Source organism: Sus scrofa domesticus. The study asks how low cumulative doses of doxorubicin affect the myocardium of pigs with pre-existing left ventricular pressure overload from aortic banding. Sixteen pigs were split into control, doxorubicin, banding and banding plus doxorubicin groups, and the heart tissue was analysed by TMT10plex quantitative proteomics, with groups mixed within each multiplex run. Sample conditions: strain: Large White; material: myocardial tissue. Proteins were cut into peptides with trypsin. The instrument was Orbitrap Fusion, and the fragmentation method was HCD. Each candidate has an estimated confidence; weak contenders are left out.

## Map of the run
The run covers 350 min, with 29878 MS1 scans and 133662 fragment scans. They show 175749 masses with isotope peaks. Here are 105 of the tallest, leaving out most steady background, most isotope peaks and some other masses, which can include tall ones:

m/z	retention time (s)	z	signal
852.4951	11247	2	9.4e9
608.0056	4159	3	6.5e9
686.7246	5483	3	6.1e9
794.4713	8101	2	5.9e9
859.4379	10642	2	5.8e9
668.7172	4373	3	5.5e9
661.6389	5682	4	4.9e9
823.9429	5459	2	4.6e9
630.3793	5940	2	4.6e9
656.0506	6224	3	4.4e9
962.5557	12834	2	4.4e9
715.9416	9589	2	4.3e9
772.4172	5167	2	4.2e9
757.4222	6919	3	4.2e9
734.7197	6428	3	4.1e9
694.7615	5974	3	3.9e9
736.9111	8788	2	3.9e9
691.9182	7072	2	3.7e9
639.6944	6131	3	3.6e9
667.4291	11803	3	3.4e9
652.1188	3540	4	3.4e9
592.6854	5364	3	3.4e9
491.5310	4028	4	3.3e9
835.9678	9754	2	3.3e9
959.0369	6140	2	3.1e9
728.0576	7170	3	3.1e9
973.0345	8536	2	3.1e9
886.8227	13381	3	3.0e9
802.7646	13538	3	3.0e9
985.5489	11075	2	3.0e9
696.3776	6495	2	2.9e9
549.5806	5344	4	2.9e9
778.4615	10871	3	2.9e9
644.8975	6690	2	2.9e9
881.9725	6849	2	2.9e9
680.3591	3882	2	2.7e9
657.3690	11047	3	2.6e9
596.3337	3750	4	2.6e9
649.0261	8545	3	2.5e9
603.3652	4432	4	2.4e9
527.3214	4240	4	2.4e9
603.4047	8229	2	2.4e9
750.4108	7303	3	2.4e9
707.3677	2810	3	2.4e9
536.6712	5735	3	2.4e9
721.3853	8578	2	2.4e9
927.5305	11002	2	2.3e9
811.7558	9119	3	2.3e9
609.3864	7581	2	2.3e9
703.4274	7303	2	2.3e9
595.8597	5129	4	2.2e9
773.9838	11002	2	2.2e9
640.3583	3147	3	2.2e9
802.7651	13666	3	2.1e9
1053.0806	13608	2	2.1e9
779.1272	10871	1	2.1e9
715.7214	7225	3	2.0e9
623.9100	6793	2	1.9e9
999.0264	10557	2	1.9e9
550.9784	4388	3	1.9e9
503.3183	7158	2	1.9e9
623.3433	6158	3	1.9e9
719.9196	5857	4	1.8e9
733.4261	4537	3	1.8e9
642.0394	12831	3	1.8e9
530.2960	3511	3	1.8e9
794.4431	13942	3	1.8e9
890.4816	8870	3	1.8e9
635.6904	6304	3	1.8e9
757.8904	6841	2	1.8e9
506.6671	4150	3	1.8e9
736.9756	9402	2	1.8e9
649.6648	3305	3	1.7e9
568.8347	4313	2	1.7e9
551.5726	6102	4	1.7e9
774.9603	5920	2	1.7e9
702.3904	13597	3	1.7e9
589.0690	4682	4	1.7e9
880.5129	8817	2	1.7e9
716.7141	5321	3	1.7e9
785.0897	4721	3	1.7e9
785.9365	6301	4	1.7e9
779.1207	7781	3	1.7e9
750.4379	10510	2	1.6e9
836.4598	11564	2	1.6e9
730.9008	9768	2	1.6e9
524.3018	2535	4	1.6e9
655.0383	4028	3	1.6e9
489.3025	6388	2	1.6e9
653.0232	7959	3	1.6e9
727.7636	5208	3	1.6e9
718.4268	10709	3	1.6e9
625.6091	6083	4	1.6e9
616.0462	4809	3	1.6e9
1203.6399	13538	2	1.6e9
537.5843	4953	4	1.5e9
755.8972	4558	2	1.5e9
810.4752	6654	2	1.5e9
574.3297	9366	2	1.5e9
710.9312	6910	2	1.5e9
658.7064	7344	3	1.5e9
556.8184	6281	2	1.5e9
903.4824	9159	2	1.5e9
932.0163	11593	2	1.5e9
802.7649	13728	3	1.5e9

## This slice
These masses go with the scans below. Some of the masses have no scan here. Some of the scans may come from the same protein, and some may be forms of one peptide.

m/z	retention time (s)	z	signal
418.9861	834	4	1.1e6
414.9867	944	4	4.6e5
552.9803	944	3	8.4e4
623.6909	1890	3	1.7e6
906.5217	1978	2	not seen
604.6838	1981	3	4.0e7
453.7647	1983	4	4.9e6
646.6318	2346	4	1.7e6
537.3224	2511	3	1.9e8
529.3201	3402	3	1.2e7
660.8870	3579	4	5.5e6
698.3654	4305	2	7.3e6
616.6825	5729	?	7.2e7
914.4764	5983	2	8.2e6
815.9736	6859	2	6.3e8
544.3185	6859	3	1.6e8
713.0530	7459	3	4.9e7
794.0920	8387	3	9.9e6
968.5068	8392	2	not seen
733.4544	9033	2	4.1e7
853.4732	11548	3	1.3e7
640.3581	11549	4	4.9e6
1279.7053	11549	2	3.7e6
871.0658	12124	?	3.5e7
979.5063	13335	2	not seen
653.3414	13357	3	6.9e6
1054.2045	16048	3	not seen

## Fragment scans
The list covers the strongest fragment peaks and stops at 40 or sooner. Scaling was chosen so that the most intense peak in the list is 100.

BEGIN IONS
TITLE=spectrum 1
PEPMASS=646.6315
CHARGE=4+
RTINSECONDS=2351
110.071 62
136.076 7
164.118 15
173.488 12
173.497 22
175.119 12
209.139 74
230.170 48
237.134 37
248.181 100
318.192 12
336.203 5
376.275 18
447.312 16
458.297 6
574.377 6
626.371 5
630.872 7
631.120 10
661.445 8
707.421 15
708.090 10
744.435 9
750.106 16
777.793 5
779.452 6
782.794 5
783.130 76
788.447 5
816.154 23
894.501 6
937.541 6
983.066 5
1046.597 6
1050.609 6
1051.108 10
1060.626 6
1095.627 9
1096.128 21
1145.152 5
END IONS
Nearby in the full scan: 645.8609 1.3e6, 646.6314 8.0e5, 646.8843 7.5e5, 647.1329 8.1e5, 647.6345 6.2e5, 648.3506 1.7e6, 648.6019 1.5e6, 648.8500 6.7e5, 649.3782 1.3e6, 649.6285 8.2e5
Ranking:
* (tmt)-HVVQSISAQQEK(tmt)ETIAK(tmt), 90%
Peak identities: 110.071: imm(H); 230.170: cleaved tag; 376.275: y1; 447.312: y2; 574.377: y6++; 661.445: y4; 937.541: y13-NH3++; 1050.609: y15-H2O++; 1051.108: y15-NH3++; 1095.627: b16-H2O++; 1096.128: b16-NH3++

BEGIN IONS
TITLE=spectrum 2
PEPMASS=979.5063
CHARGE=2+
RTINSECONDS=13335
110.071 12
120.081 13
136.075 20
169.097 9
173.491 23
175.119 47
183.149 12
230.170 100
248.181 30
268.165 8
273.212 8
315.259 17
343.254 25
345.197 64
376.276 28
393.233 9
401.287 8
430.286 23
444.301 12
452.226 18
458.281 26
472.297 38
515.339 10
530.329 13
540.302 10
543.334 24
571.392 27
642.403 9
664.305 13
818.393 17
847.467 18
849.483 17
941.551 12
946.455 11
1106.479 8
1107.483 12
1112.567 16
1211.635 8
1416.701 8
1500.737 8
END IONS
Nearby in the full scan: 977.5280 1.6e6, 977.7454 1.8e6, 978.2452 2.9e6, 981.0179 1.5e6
Ranking:
* (tmt)-DIPEFYDYDVALIR, 90%
Peak identities: 120.081: imm(F); 136.075: imm(Y); 175.119: y1; 230.170: cleaved tag; 345.197: b1; 401.287: y3; 430.286: a2; 458.281: b2; 571.392: y5; 849.483: y7; 1500.737: y12

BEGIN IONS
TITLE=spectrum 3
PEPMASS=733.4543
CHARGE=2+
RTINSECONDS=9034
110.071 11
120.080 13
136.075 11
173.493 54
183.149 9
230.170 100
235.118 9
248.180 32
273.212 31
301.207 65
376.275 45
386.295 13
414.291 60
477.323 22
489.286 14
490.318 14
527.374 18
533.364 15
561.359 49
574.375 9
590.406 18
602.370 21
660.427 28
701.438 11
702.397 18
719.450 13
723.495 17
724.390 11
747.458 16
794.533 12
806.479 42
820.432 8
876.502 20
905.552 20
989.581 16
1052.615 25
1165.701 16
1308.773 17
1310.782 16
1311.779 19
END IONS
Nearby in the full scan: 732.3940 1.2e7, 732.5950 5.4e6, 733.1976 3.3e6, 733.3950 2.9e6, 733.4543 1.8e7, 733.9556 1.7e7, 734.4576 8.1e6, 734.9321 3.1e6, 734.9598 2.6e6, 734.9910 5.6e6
Ranking:
* (tmt)-ALFVSELTK(tmt), 99%
Peak identities: 120.080: imm(F); 230.170: cleaved tag; 273.212: a1; 301.207: b1; 376.275: y1; 386.295: a2; 414.291: b2; 477.323: y2; 533.364: a3; 561.359: b3; 590.406: y3; 660.427: b4; 701.438: y4-H2O; 719.450: y4; 747.458: b5; 806.479: y5; 876.502: b6; 905.552: y6; 989.581: b7; 1052.615: y7; 1165.701: y8

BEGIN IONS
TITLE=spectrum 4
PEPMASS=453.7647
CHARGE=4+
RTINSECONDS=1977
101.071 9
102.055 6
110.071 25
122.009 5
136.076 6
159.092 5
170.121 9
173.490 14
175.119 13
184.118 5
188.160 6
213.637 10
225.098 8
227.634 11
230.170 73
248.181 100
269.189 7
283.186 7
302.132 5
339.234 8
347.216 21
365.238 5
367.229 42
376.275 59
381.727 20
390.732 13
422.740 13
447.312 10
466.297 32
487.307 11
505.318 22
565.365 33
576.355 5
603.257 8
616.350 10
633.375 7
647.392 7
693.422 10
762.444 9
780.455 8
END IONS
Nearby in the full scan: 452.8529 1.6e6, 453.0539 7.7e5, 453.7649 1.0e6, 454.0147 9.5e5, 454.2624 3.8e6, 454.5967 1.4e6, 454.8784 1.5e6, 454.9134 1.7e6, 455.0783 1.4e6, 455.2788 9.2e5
Ranking:
* (tmt)-HVVQSISAQQEK(tmt), 99%
Peak identities: 101.071: imm(Q); 102.055: imm(E); 110.071: imm(H); 184.118: b1++; 230.170: cleaved tag; 283.186: b3++; 339.234: a1; 347.216: b4++; 367.229: b1; 376.275: y1; 381.727: b5-H2O++; 390.732: b5++; 466.297: b2; 487.307: y2-H2O; 505.318: y2; 565.365: b3; 616.350: y3-NH3; 633.375: y3; 693.422: b4; 762.444: b5-H2O; 780.455: b5

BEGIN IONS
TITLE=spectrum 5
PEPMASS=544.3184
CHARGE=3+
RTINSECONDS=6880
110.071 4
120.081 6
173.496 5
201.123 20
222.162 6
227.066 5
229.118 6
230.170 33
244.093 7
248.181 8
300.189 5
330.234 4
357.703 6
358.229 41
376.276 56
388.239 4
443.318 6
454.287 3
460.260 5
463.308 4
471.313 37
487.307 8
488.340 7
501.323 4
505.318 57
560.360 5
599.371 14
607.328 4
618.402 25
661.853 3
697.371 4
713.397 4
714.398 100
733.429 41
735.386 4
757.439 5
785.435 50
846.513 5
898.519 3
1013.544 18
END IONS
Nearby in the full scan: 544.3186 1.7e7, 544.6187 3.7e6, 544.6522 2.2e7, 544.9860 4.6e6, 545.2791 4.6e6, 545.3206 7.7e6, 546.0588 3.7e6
Ranking:
* (tmt)-QIQDAIDLEK(tmt), 99%
Peak identities: 201.123: internal ID-CO; 229.118: internal ID; 230.170: cleaved tag; 244.093: internal QD; 330.234: a1; 358.229: b1; 376.276: y1; 443.318: a2; 454.287: b2-NH3; 471.313: b2; 487.307: y2-H2O; 505.318: y2; 599.371: b3; 618.402: y3; 697.371: b4-NH3; 714.398: b4; 733.429: y4; 757.439: a5; 785.435: b5; 846.513: y5; 898.519: b6; 1013.544: b7

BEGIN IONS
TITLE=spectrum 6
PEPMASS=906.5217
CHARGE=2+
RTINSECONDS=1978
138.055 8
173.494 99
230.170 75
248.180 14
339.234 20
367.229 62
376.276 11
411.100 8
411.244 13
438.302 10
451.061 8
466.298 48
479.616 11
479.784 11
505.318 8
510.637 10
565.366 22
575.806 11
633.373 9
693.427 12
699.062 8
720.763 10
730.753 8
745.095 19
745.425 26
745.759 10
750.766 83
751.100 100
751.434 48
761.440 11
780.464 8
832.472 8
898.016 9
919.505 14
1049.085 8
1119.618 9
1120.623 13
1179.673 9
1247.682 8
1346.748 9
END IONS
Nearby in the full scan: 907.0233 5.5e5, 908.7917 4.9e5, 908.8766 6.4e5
Same neutral mass as scan 4, in a different charge state and at about the same time. Recurring here: that scan's b1, b2, b3, b4, b5, y1, y2 and y3.
Ranking:
* (tmt)-HVVQSISAQQEK(tmt), 99%
Peak identities: 230.170: cleaved tag; 339.234: a1; 367.229: b1; 376.276: y1; 438.302: a2; 466.298: b2; 505.318: y2; 565.366: b3; 633.373: y3; 693.427: b4; 761.440: y4; 780.464: b5; 832.472: y5; 898.016: precursor-NH3++; 919.505: y6; 1119.618: y8; 1179.673: b9; 1247.682: y9; 1346.748: y10

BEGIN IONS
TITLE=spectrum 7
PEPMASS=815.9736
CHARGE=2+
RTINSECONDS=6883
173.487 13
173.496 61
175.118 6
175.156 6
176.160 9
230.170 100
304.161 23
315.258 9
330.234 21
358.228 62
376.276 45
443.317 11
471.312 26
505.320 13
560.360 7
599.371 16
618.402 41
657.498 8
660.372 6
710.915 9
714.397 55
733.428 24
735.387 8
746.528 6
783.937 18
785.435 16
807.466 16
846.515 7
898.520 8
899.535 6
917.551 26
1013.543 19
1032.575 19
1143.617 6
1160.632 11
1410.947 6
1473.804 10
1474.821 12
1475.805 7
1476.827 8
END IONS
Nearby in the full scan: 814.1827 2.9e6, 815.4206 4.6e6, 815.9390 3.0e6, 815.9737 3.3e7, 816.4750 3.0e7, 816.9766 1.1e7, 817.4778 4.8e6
Same neutral mass as scan 5, at another charge and at about the same time. Shared peaks include that scan's b5, b6, b7, y1, y2, y3, y4 and y5.
Ranking:
* (tmt)-QIQDAIDLEK(tmt), 99%
Peak identities: 230.170: cleaved tag; 330.234: a1; 358.228: b1; 376.276: y1; 443.317: a2; 471.312: b2; 505.320: y2; 599.371: b3; 618.402: y3; 714.397: b4; 733.428: y4; 785.435: b5; 807.466: precursor-NH3++; 846.515: y5; 898.520: b6; 899.535: y6-H2O; 917.551: y6; 1013.543: b7; 1032.575: y7; 1143.617: y8-NH3; 1160.632: y8

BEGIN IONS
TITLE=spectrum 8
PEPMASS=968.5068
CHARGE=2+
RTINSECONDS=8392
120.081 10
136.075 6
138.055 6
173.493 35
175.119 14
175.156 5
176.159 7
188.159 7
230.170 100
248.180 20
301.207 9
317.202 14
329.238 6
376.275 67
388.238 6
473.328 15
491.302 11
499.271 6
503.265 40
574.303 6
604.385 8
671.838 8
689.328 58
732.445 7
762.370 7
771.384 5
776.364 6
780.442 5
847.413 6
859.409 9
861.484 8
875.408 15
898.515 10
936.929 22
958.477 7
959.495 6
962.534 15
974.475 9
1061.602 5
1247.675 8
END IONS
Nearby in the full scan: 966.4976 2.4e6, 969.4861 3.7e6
Ranking:
* (tmt)-SADADWVTEQLDK(tmt), 99%
Peak identities: 230.170: cleaved tag; 317.202: b1; 376.275: y1; 388.238: b2; 491.302: y2; 503.265: b3; 574.303: b4; 604.385: y3; 689.328: b5; 732.445: y4; 847.413: a6; 861.484: y5; 875.408: b6; 959.495: precursor-H2O++; 962.534: y6; 974.475: b7; 1061.602: y7; 1247.675: y8

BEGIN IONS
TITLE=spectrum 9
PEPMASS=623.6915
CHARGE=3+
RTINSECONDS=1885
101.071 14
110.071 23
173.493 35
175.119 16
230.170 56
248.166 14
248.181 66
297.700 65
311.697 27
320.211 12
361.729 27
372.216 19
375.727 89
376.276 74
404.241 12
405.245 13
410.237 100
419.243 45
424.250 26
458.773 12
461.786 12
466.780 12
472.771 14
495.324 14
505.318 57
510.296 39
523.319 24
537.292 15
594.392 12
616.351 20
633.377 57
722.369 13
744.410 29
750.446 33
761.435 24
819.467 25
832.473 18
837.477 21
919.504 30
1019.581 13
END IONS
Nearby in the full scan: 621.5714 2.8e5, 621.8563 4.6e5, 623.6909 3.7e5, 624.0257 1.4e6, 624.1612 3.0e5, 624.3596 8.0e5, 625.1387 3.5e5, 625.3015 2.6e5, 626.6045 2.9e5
Relative to scan 4, this peptide measures about 57.02 Da heavier. Recurring here: scan 4's y1, y2 and y3. Shifted by that mass, divided by the ion's charge: that scan's b1 to 424.250, b2 to 523.319, b3++ to 311.697, b4 to 750.446, b4++ to 375.727.
Ranking:
* (tmt)-H(cam)VVQSISAQQEK(tmt), 90%
Peak identities: 101.071: imm(Q); 110.071: imm(H); 230.170: cleaved tag; 311.697: b3++; 372.216: y4-H2O++; 375.727: b4++; 376.276: y1; 410.237: b5-H2O++; 419.243: b5++; 424.250: b1; 466.780: b6-H2O++; 495.324: a2; 505.318: y2; 510.296: b7-H2O++; 523.319: b2; 594.392: a3; 616.351: y3-NH3; 633.377: y3; 744.410: y4-NH3; 750.446: b4; 761.435: y4; 819.467: b5-H2O; 832.473: y5; 837.477: b5; 919.504: y6; 1019.581: b7-H2O

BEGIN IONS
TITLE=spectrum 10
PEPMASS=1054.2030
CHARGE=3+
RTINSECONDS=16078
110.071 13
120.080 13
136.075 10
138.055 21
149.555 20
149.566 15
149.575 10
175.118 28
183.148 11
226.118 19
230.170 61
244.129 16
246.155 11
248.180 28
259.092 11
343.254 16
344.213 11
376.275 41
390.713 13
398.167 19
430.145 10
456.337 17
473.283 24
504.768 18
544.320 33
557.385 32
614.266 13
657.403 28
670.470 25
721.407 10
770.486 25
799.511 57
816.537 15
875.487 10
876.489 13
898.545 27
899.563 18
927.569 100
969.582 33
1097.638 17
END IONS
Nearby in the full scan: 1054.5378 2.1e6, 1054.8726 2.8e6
Ranking:
* (tmt)-LLTLEQPQGDSMMTC(cam)EQAQLLANLAR, 99%
Peak identities: 175.118: y1; 226.118: internal QP; 230.170: cleaved tag; 246.155: y2; 343.254: b1; 398.167: internal PQGD; 456.337: b2; 473.283: y4; 544.320: y5; 557.385: b3; 657.403: y6; 670.470: b4; 770.486: y7; 799.511: b5; 898.545: y8; 927.569: b6; 969.582: y9; 1097.638: y10

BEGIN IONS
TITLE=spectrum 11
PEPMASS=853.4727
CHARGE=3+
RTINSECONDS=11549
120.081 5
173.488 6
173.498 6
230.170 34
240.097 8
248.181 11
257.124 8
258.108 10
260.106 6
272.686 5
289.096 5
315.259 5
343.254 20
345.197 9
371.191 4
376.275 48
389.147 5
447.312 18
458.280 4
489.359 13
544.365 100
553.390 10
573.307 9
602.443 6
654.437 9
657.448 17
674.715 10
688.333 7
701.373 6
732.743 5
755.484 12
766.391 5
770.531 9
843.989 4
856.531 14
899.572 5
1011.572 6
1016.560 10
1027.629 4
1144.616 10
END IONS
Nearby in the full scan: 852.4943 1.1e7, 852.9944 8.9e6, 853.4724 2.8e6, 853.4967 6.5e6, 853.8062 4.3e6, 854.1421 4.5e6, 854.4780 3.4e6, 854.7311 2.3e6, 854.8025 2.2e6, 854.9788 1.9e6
Ranking:
* (tmt)-LPLTTTC(cam)QQQMQELLPAK(tmt), 99%
Peak identities: 230.170: cleaved tag; 240.097: internal QE-H2O; 257.124: internal QQ; 258.108: internal QE; 260.106: internal QM; 272.686: y3++; 289.096: internal C(cam)Q; 315.259: a1; 343.254: b1; 371.191: internal QEL; 376.275: y1; 389.147: internal MQE; 447.312: y2; 544.365: y3; 553.390: b3; 654.437: b4; 657.448: y4; 755.484: b5; 770.531: y5; 856.531: b6; 899.572: y6; 1016.560: b7; 1027.629: y7; 1144.616: b8

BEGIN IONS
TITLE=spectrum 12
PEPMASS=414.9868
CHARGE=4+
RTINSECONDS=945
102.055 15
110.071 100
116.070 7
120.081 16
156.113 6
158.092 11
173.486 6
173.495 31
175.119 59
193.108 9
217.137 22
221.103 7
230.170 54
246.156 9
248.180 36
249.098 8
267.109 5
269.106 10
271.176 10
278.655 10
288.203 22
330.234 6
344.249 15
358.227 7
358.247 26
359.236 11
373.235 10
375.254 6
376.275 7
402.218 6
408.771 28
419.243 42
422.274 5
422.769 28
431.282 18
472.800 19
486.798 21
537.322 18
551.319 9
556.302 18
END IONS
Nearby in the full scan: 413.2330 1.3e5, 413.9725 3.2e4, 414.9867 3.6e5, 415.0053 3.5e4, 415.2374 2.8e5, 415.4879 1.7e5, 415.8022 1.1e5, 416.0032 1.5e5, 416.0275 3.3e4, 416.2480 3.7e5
Ranking:
* (tmt)-QK(tmt)EQEHMIR, 99%
Peak identities: 102.055: imm(E); 110.071: imm(H); 158.092: y1-NH3; 175.119: y1; 230.170: cleaved tag; 249.098: internal EH-H2O; 267.109: internal EH; 269.106: internal HM; 271.176: y2-NH3; 278.655: y4++; 288.203: y2; 330.234: a1; 358.227: b1; 358.247: b2++; 402.218: y3-NH3; 419.243: y3; 422.769: b3++; 486.798: b4++; 551.319: b5++; 556.302: y4

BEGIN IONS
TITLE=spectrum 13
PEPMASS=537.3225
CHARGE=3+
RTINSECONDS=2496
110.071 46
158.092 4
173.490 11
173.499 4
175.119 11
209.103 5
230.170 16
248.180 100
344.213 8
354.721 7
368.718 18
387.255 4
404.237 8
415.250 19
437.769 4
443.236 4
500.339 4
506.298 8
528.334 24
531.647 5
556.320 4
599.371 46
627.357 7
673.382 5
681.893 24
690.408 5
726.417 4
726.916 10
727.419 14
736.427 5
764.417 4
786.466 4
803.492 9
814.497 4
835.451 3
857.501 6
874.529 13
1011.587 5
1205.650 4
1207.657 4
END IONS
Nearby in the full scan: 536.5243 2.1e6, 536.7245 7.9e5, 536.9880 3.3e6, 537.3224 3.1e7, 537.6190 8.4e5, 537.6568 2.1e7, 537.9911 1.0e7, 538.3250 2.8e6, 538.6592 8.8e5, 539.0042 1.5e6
Ranking:
* (tmt)-NAALLGPGVLQATR, 25%
Peak identities: 158.092: y1-NH3; 175.119: y1; 230.170: cleaved tag; 344.213: b1; 387.255: a2; 415.250: b2; 506.298: y10++; 531.647: precursor-NH3+++; 599.371: b4; 1011.587: y10

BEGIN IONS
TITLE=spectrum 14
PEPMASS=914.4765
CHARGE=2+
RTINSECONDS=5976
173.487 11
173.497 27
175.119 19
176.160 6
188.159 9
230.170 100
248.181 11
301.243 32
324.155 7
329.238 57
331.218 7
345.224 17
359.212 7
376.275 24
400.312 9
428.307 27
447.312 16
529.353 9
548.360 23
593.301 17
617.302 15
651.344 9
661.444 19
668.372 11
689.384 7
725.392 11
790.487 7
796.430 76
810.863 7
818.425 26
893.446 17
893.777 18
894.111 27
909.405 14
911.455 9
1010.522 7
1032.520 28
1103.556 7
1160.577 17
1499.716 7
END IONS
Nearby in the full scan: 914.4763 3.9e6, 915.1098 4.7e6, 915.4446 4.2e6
Ranking:
* (tmt)-VVTC(cam)EVDAGPPELGR, 99%
Peak identities: 175.119: y1; 230.170: cleaved tag; 301.243: a1; 324.155: internal PPE; 329.238: b1; 345.224: y3; 400.312: a2; 428.307: b2; 529.353: b3; 651.344: y6-NH3; 668.372: y6; 689.384: b4; 725.392: y7; 796.430: y8; 818.425: b5; 893.446: y9-H2O; 911.455: y9; 1010.522: y10; 1032.520: b7; 1103.556: b8; 1160.577: b9; 1499.716: y14

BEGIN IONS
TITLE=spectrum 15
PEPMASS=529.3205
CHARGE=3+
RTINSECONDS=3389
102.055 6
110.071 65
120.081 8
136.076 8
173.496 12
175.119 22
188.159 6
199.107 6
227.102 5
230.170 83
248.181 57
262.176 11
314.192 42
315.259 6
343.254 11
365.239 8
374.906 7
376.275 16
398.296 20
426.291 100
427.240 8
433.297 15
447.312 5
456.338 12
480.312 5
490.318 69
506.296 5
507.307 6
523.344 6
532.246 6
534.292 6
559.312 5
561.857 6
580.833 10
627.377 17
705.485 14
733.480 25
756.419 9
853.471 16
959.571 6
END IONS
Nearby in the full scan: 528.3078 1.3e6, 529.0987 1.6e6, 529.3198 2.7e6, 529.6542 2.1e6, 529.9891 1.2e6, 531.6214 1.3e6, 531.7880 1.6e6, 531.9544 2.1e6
Ranking:
* (tmt)-PVPPLPEHGGK(tmt), 99%
Peak identities: 102.055: imm(E); 110.071: imm(H); 199.107: internal PE-CO; 227.102: internal PE; 230.170: cleaved tag; 314.192: y4++; 376.275: y1; 398.296: a2; 426.291: b2; 427.240: y6++; 433.297: y2; 490.318: y3; 523.344: b3; 534.292: internal PPLPE; 580.833: y9++; 627.377: y4; 705.485: a5; 733.480: b5; 756.419: y5; 853.471: y6; 959.571: b7

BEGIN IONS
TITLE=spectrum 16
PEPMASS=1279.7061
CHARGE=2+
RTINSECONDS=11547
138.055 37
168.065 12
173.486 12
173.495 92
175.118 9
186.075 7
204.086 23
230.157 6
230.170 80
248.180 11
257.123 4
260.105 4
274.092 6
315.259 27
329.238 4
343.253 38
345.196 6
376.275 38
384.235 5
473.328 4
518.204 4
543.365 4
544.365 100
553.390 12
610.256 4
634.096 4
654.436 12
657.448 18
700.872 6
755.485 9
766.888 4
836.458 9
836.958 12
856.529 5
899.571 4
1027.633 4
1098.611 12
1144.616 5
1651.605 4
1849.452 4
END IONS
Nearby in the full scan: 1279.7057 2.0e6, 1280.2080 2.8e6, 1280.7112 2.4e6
Same neutral mass as scan 11, in a different charge state and at about the same time. Recurring here: that scan's b5, b6, b8, y1, y3, y4, y6 and y7.
Ranking:
* (tmt)-LPLTTTC(cam)QQQMQELLPAK(tmt), 99%
Peak identities: 230.170: cleaved tag; 257.123: internal QQ; 260.105: internal QM; 315.259: a1; 343.253: b1; 376.275: y1; 518.204: internal TC(cam)QQ; 544.365: y3; 553.390: b3; 654.436: b4; 657.448: y4; 755.485: b5; 856.529: b6; 899.571: y6; 1027.633: y7; 1144.616: b8

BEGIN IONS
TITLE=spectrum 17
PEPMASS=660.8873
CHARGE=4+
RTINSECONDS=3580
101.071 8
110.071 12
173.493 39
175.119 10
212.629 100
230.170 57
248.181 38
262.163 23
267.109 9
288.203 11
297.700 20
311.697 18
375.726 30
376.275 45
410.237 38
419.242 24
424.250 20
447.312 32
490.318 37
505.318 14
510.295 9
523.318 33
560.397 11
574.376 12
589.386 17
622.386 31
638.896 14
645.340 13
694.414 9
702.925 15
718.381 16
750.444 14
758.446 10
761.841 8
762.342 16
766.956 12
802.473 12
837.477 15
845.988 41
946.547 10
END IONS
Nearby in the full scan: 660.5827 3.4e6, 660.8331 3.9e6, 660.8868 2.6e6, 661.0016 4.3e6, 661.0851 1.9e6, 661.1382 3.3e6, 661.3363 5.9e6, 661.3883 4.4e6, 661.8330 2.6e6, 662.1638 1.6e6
Relative to scan 1, the neutral mass is about 57.02 Da heavier. Recurring here: scan 1's y1, y2 and y6++.
Ranking:
* (tmt)-H(cam)VVQSISAQQEK(tmt)ETIAK(tmt), 90%
Peak identities: 101.071: imm(Q); 110.071: imm(H); 212.629: b1++; 230.170: cleaved tag; 262.163: b2++; 311.697: b3++; 375.726: b4++; 376.275: y1; 410.237: b5-H2O++; 419.242: b5++; 424.250: b1; 447.312: y2; 510.295: b7-H2O++; 523.318: b2; 560.397: y3; 574.376: y6++; 622.386: b3; 638.896: y7++; 694.414: y8-NH3++; 702.925: y8++; 750.444: b4; 758.446: y9-NH3++; 766.956: y9++; 802.473: y10++; 837.477: b5; 845.988: y11++

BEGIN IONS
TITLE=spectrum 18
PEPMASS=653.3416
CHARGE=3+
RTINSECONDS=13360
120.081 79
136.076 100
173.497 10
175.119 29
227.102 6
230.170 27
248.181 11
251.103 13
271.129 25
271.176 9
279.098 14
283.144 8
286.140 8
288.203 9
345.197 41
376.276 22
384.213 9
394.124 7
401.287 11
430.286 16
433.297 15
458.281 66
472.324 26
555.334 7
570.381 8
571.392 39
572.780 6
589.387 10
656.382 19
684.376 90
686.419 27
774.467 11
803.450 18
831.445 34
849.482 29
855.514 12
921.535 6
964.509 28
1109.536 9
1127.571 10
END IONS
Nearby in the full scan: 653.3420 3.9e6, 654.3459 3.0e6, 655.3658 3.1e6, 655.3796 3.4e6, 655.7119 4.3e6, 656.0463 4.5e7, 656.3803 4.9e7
Same neutral mass as scan 2, in a different charge state and at about the same time. The peaks in common include scan 2's b1, b2, y1, y3, y5 and y7.
Ranking:
* (tmt)-DIPEFYDYDVALIR, 99%
Peak identities: 120.081: imm(F); 136.076: imm(Y); 175.119: y1; 227.102: internal PE; 230.170: cleaved tag; 251.103: internal YD-CO; 271.176: y2-NH3; 279.098: internal YD; 286.140: internal DVA; 288.203: y2; 345.197: b1; 394.124: internal DYD; 401.287: y3; 430.286: a2; 458.281: b2; 472.324: y4; 555.334: b3; 571.392: y5; 656.382: a4; 684.376: b4; 686.419: y6; 803.450: a5; 831.445: b5; 849.482: y7; 964.509: y8; 1109.536: b7; 1127.571: y9

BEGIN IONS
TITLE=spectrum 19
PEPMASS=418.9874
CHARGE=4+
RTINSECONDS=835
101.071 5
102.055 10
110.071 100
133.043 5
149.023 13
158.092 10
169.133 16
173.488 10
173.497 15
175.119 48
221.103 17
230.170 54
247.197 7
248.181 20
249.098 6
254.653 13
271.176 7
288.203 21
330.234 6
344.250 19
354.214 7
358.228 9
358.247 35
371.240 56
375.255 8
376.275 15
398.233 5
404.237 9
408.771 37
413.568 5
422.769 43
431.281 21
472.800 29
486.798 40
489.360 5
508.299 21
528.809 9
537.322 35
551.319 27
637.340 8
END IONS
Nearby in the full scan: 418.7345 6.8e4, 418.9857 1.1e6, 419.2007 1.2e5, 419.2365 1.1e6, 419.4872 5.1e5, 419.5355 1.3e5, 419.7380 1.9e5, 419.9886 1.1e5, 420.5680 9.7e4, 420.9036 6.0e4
Against scan 12, this peptide measures about 16.00 Da heavier. Shared peaks include that scan's b1, b2++, b3++, b4++, b5++, y1 and y2.
Ranking:
* (tmt)-QK(tmt)EQEHM(ox)IR, 90%
Peak identities: 101.071: imm(Q); 102.055: imm(E); 110.071: imm(H); 158.092: y1-NH3; 175.119: y1; 230.170: cleaved tag; 271.176: y2-NH3; 288.203: y2; 330.234: a1; 358.228: b1; 358.247: b2++; 371.240: y3-CH4SO; 413.568: b6+++; 422.769: b3++; 486.798: b4++; 508.299: y4-CH4SO; 551.319: b5++; 637.340: y5-CH4SO

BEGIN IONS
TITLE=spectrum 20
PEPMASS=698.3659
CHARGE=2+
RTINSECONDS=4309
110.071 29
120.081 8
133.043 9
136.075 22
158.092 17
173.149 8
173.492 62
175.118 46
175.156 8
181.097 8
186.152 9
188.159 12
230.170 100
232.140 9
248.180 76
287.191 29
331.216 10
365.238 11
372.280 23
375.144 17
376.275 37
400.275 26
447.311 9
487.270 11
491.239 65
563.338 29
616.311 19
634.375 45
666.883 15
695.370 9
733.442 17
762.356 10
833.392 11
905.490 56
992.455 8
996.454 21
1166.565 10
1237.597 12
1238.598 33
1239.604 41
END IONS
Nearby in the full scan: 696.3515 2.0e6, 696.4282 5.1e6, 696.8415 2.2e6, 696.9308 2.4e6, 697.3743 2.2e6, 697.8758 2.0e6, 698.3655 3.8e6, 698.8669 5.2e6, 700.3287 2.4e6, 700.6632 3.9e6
Ranking:
* (tmt)-GIYAVGDVC(cam)GR, 99%
Peak identities: 133.043: imm(C(cam)); 136.075: imm(Y); 158.092: y1-NH3; 175.118: y1; 230.170: cleaved tag; 232.140: y2; 287.191: b1; 372.280: a2; 375.144: y3-NH3; 400.275: b2; 491.239: y4; 563.338: b3; 634.375: b4; 733.442: b5; 762.356: y7; 833.392: y8; 905.490: b7; 996.454: y9

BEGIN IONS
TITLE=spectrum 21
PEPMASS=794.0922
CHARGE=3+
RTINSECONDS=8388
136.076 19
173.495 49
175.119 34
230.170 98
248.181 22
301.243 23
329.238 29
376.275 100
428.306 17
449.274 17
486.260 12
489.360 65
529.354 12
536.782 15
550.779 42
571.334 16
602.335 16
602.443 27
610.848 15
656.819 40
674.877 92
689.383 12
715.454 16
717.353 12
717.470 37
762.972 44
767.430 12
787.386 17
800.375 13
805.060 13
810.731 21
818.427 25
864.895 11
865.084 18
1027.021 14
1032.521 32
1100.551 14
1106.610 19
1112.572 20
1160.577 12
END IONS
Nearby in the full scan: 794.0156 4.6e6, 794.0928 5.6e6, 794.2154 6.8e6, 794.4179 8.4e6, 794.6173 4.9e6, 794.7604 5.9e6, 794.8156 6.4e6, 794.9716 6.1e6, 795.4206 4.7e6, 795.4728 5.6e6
Compared with scan 14, the neutral mass is about 552.32 Da heavier. Shared peaks include that scan's b1, b2, b3, b4, b5, b7, b9 and y1.
Ranking:
* (tmt)-VVTC(cam)EVDAGPPELGRPLWR, 99%
Peak identities: 175.119: y1; 230.170: cleaved tag; 301.243: a1; 329.238: b1; 428.306: b2; 449.274: y7++; 529.354: b3; 571.334: y4; 602.335: y10-NH3++; 610.848: y10++; 674.877: y12++; 689.383: b4; 767.430: y6-NH3; 818.427: b5; 1032.521: b7; 1106.610: y9-NH3; 1160.577: b9

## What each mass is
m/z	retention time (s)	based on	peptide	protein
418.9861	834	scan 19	(tmt)-QK(tmt)EQEHM(ox)IR	ATP synthase subunit b (A0A4X1TA12)
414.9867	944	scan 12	(tmt)-QK(tmt)EQEHMIR	ATP synthase subunit b (A0A4X1TA12)
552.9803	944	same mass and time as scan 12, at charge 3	(tmt)-QK(tmt)EQEHMIR	ATP synthase subunit b (A0A4X1TA12)
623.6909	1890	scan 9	(tmt)-H(cam)VVQSISAQQEK(tmt)	ATP synthase subunit b (A0A4X1TA12)
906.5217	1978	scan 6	(tmt)-HVVQSISAQQEK(tmt)	ATP synthase subunit b (A0A4X1TA12)
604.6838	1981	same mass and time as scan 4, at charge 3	(tmt)-HVVQSISAQQEK(tmt)	ATP synthase subunit b (A0A4X1TA12)
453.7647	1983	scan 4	(tmt)-HVVQSISAQQEK(tmt)	ATP synthase subunit b (A0A4X1TA12)
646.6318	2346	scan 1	(tmt)-HVVQSISAQQEK(tmt)ETIAK(tmt)	ATP synthase subunit b (A0A4X1TA12)
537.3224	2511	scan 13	(tmt)-NAALLGPGVLQATR (only a guess)	ATP synthase subunit b (A0A4X1TA12), if the peptide is right
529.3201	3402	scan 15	(tmt)-PVPPLPEHGGK(tmt)	ATP synthase subunit b (A0A4X1TA12)
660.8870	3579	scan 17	(tmt)-H(cam)VVQSISAQQEK(tmt)ETIAK(tmt)	ATP synthase subunit b (A0A4X1TA12)
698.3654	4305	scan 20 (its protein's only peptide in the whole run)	(tmt)-GIYAVGDVC(cam)GR	GSR (rests on one peptide)
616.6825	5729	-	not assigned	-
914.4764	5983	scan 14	(tmt)-VVTC(cam)EVDAGPPELGR	COMTD1
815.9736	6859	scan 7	(tmt)-QIQDAIDLEK(tmt)	ATP synthase subunit b (A0A4X1TA12)
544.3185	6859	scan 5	(tmt)-QIQDAIDLEK(tmt)	ATP synthase subunit b (A0A4X1TA12)
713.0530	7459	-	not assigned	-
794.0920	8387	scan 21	(tmt)-VVTC(cam)EVDAGPPELGRPLWR	COMTD1
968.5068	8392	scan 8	(tmt)-SADADWVTEQLDK(tmt)	CFB
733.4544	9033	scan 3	(tmt)-ALFVSELTK(tmt)	CFB
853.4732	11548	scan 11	(tmt)-LPLTTTC(cam)QQQMQELLPAK(tmt)	CFB
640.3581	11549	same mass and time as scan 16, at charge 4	(tmt)-LPLTTTC(cam)QQQMQELLPAK(tmt)	CFB
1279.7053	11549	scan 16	(tmt)-LPLTTTC(cam)QQQMQELLPAK(tmt)	CFB
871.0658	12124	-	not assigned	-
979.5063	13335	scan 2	(tmt)-DIPEFYDYDVALIR	CFB
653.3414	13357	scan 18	(tmt)-DIPEFYDYDVALIR	CFB
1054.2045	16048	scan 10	(tmt)-LLTLEQPQGDSMMTC(cam)EQAQLLANLAR	COMTD1

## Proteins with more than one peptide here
- Scans 1, 4, 5, 6, 7, 9, 12, 15, 17 and 19: 5 peptides of ATP synthase subunit b (A0A4X1TA12). These scans cover residues 81-91, 183-192, 247-255 and 260-276 of its 294 residues. Scan 13 may belong here too.
- Scans 2, 3, 8, 11, 16 and 18: 4 peptides of Complement factor B (CFB, Q03710). These scans cover residues 329-341, 568-581, 609-626 and 630-638 of its 765 residues.
- Scans 10, 14 and 21: 3 peptides of Catechol O-methyltransferase domain-containing protein 1 (COMTD1, A0A287A5M5). These scans cover residues 74-99 and 130-148 of its 262 residues.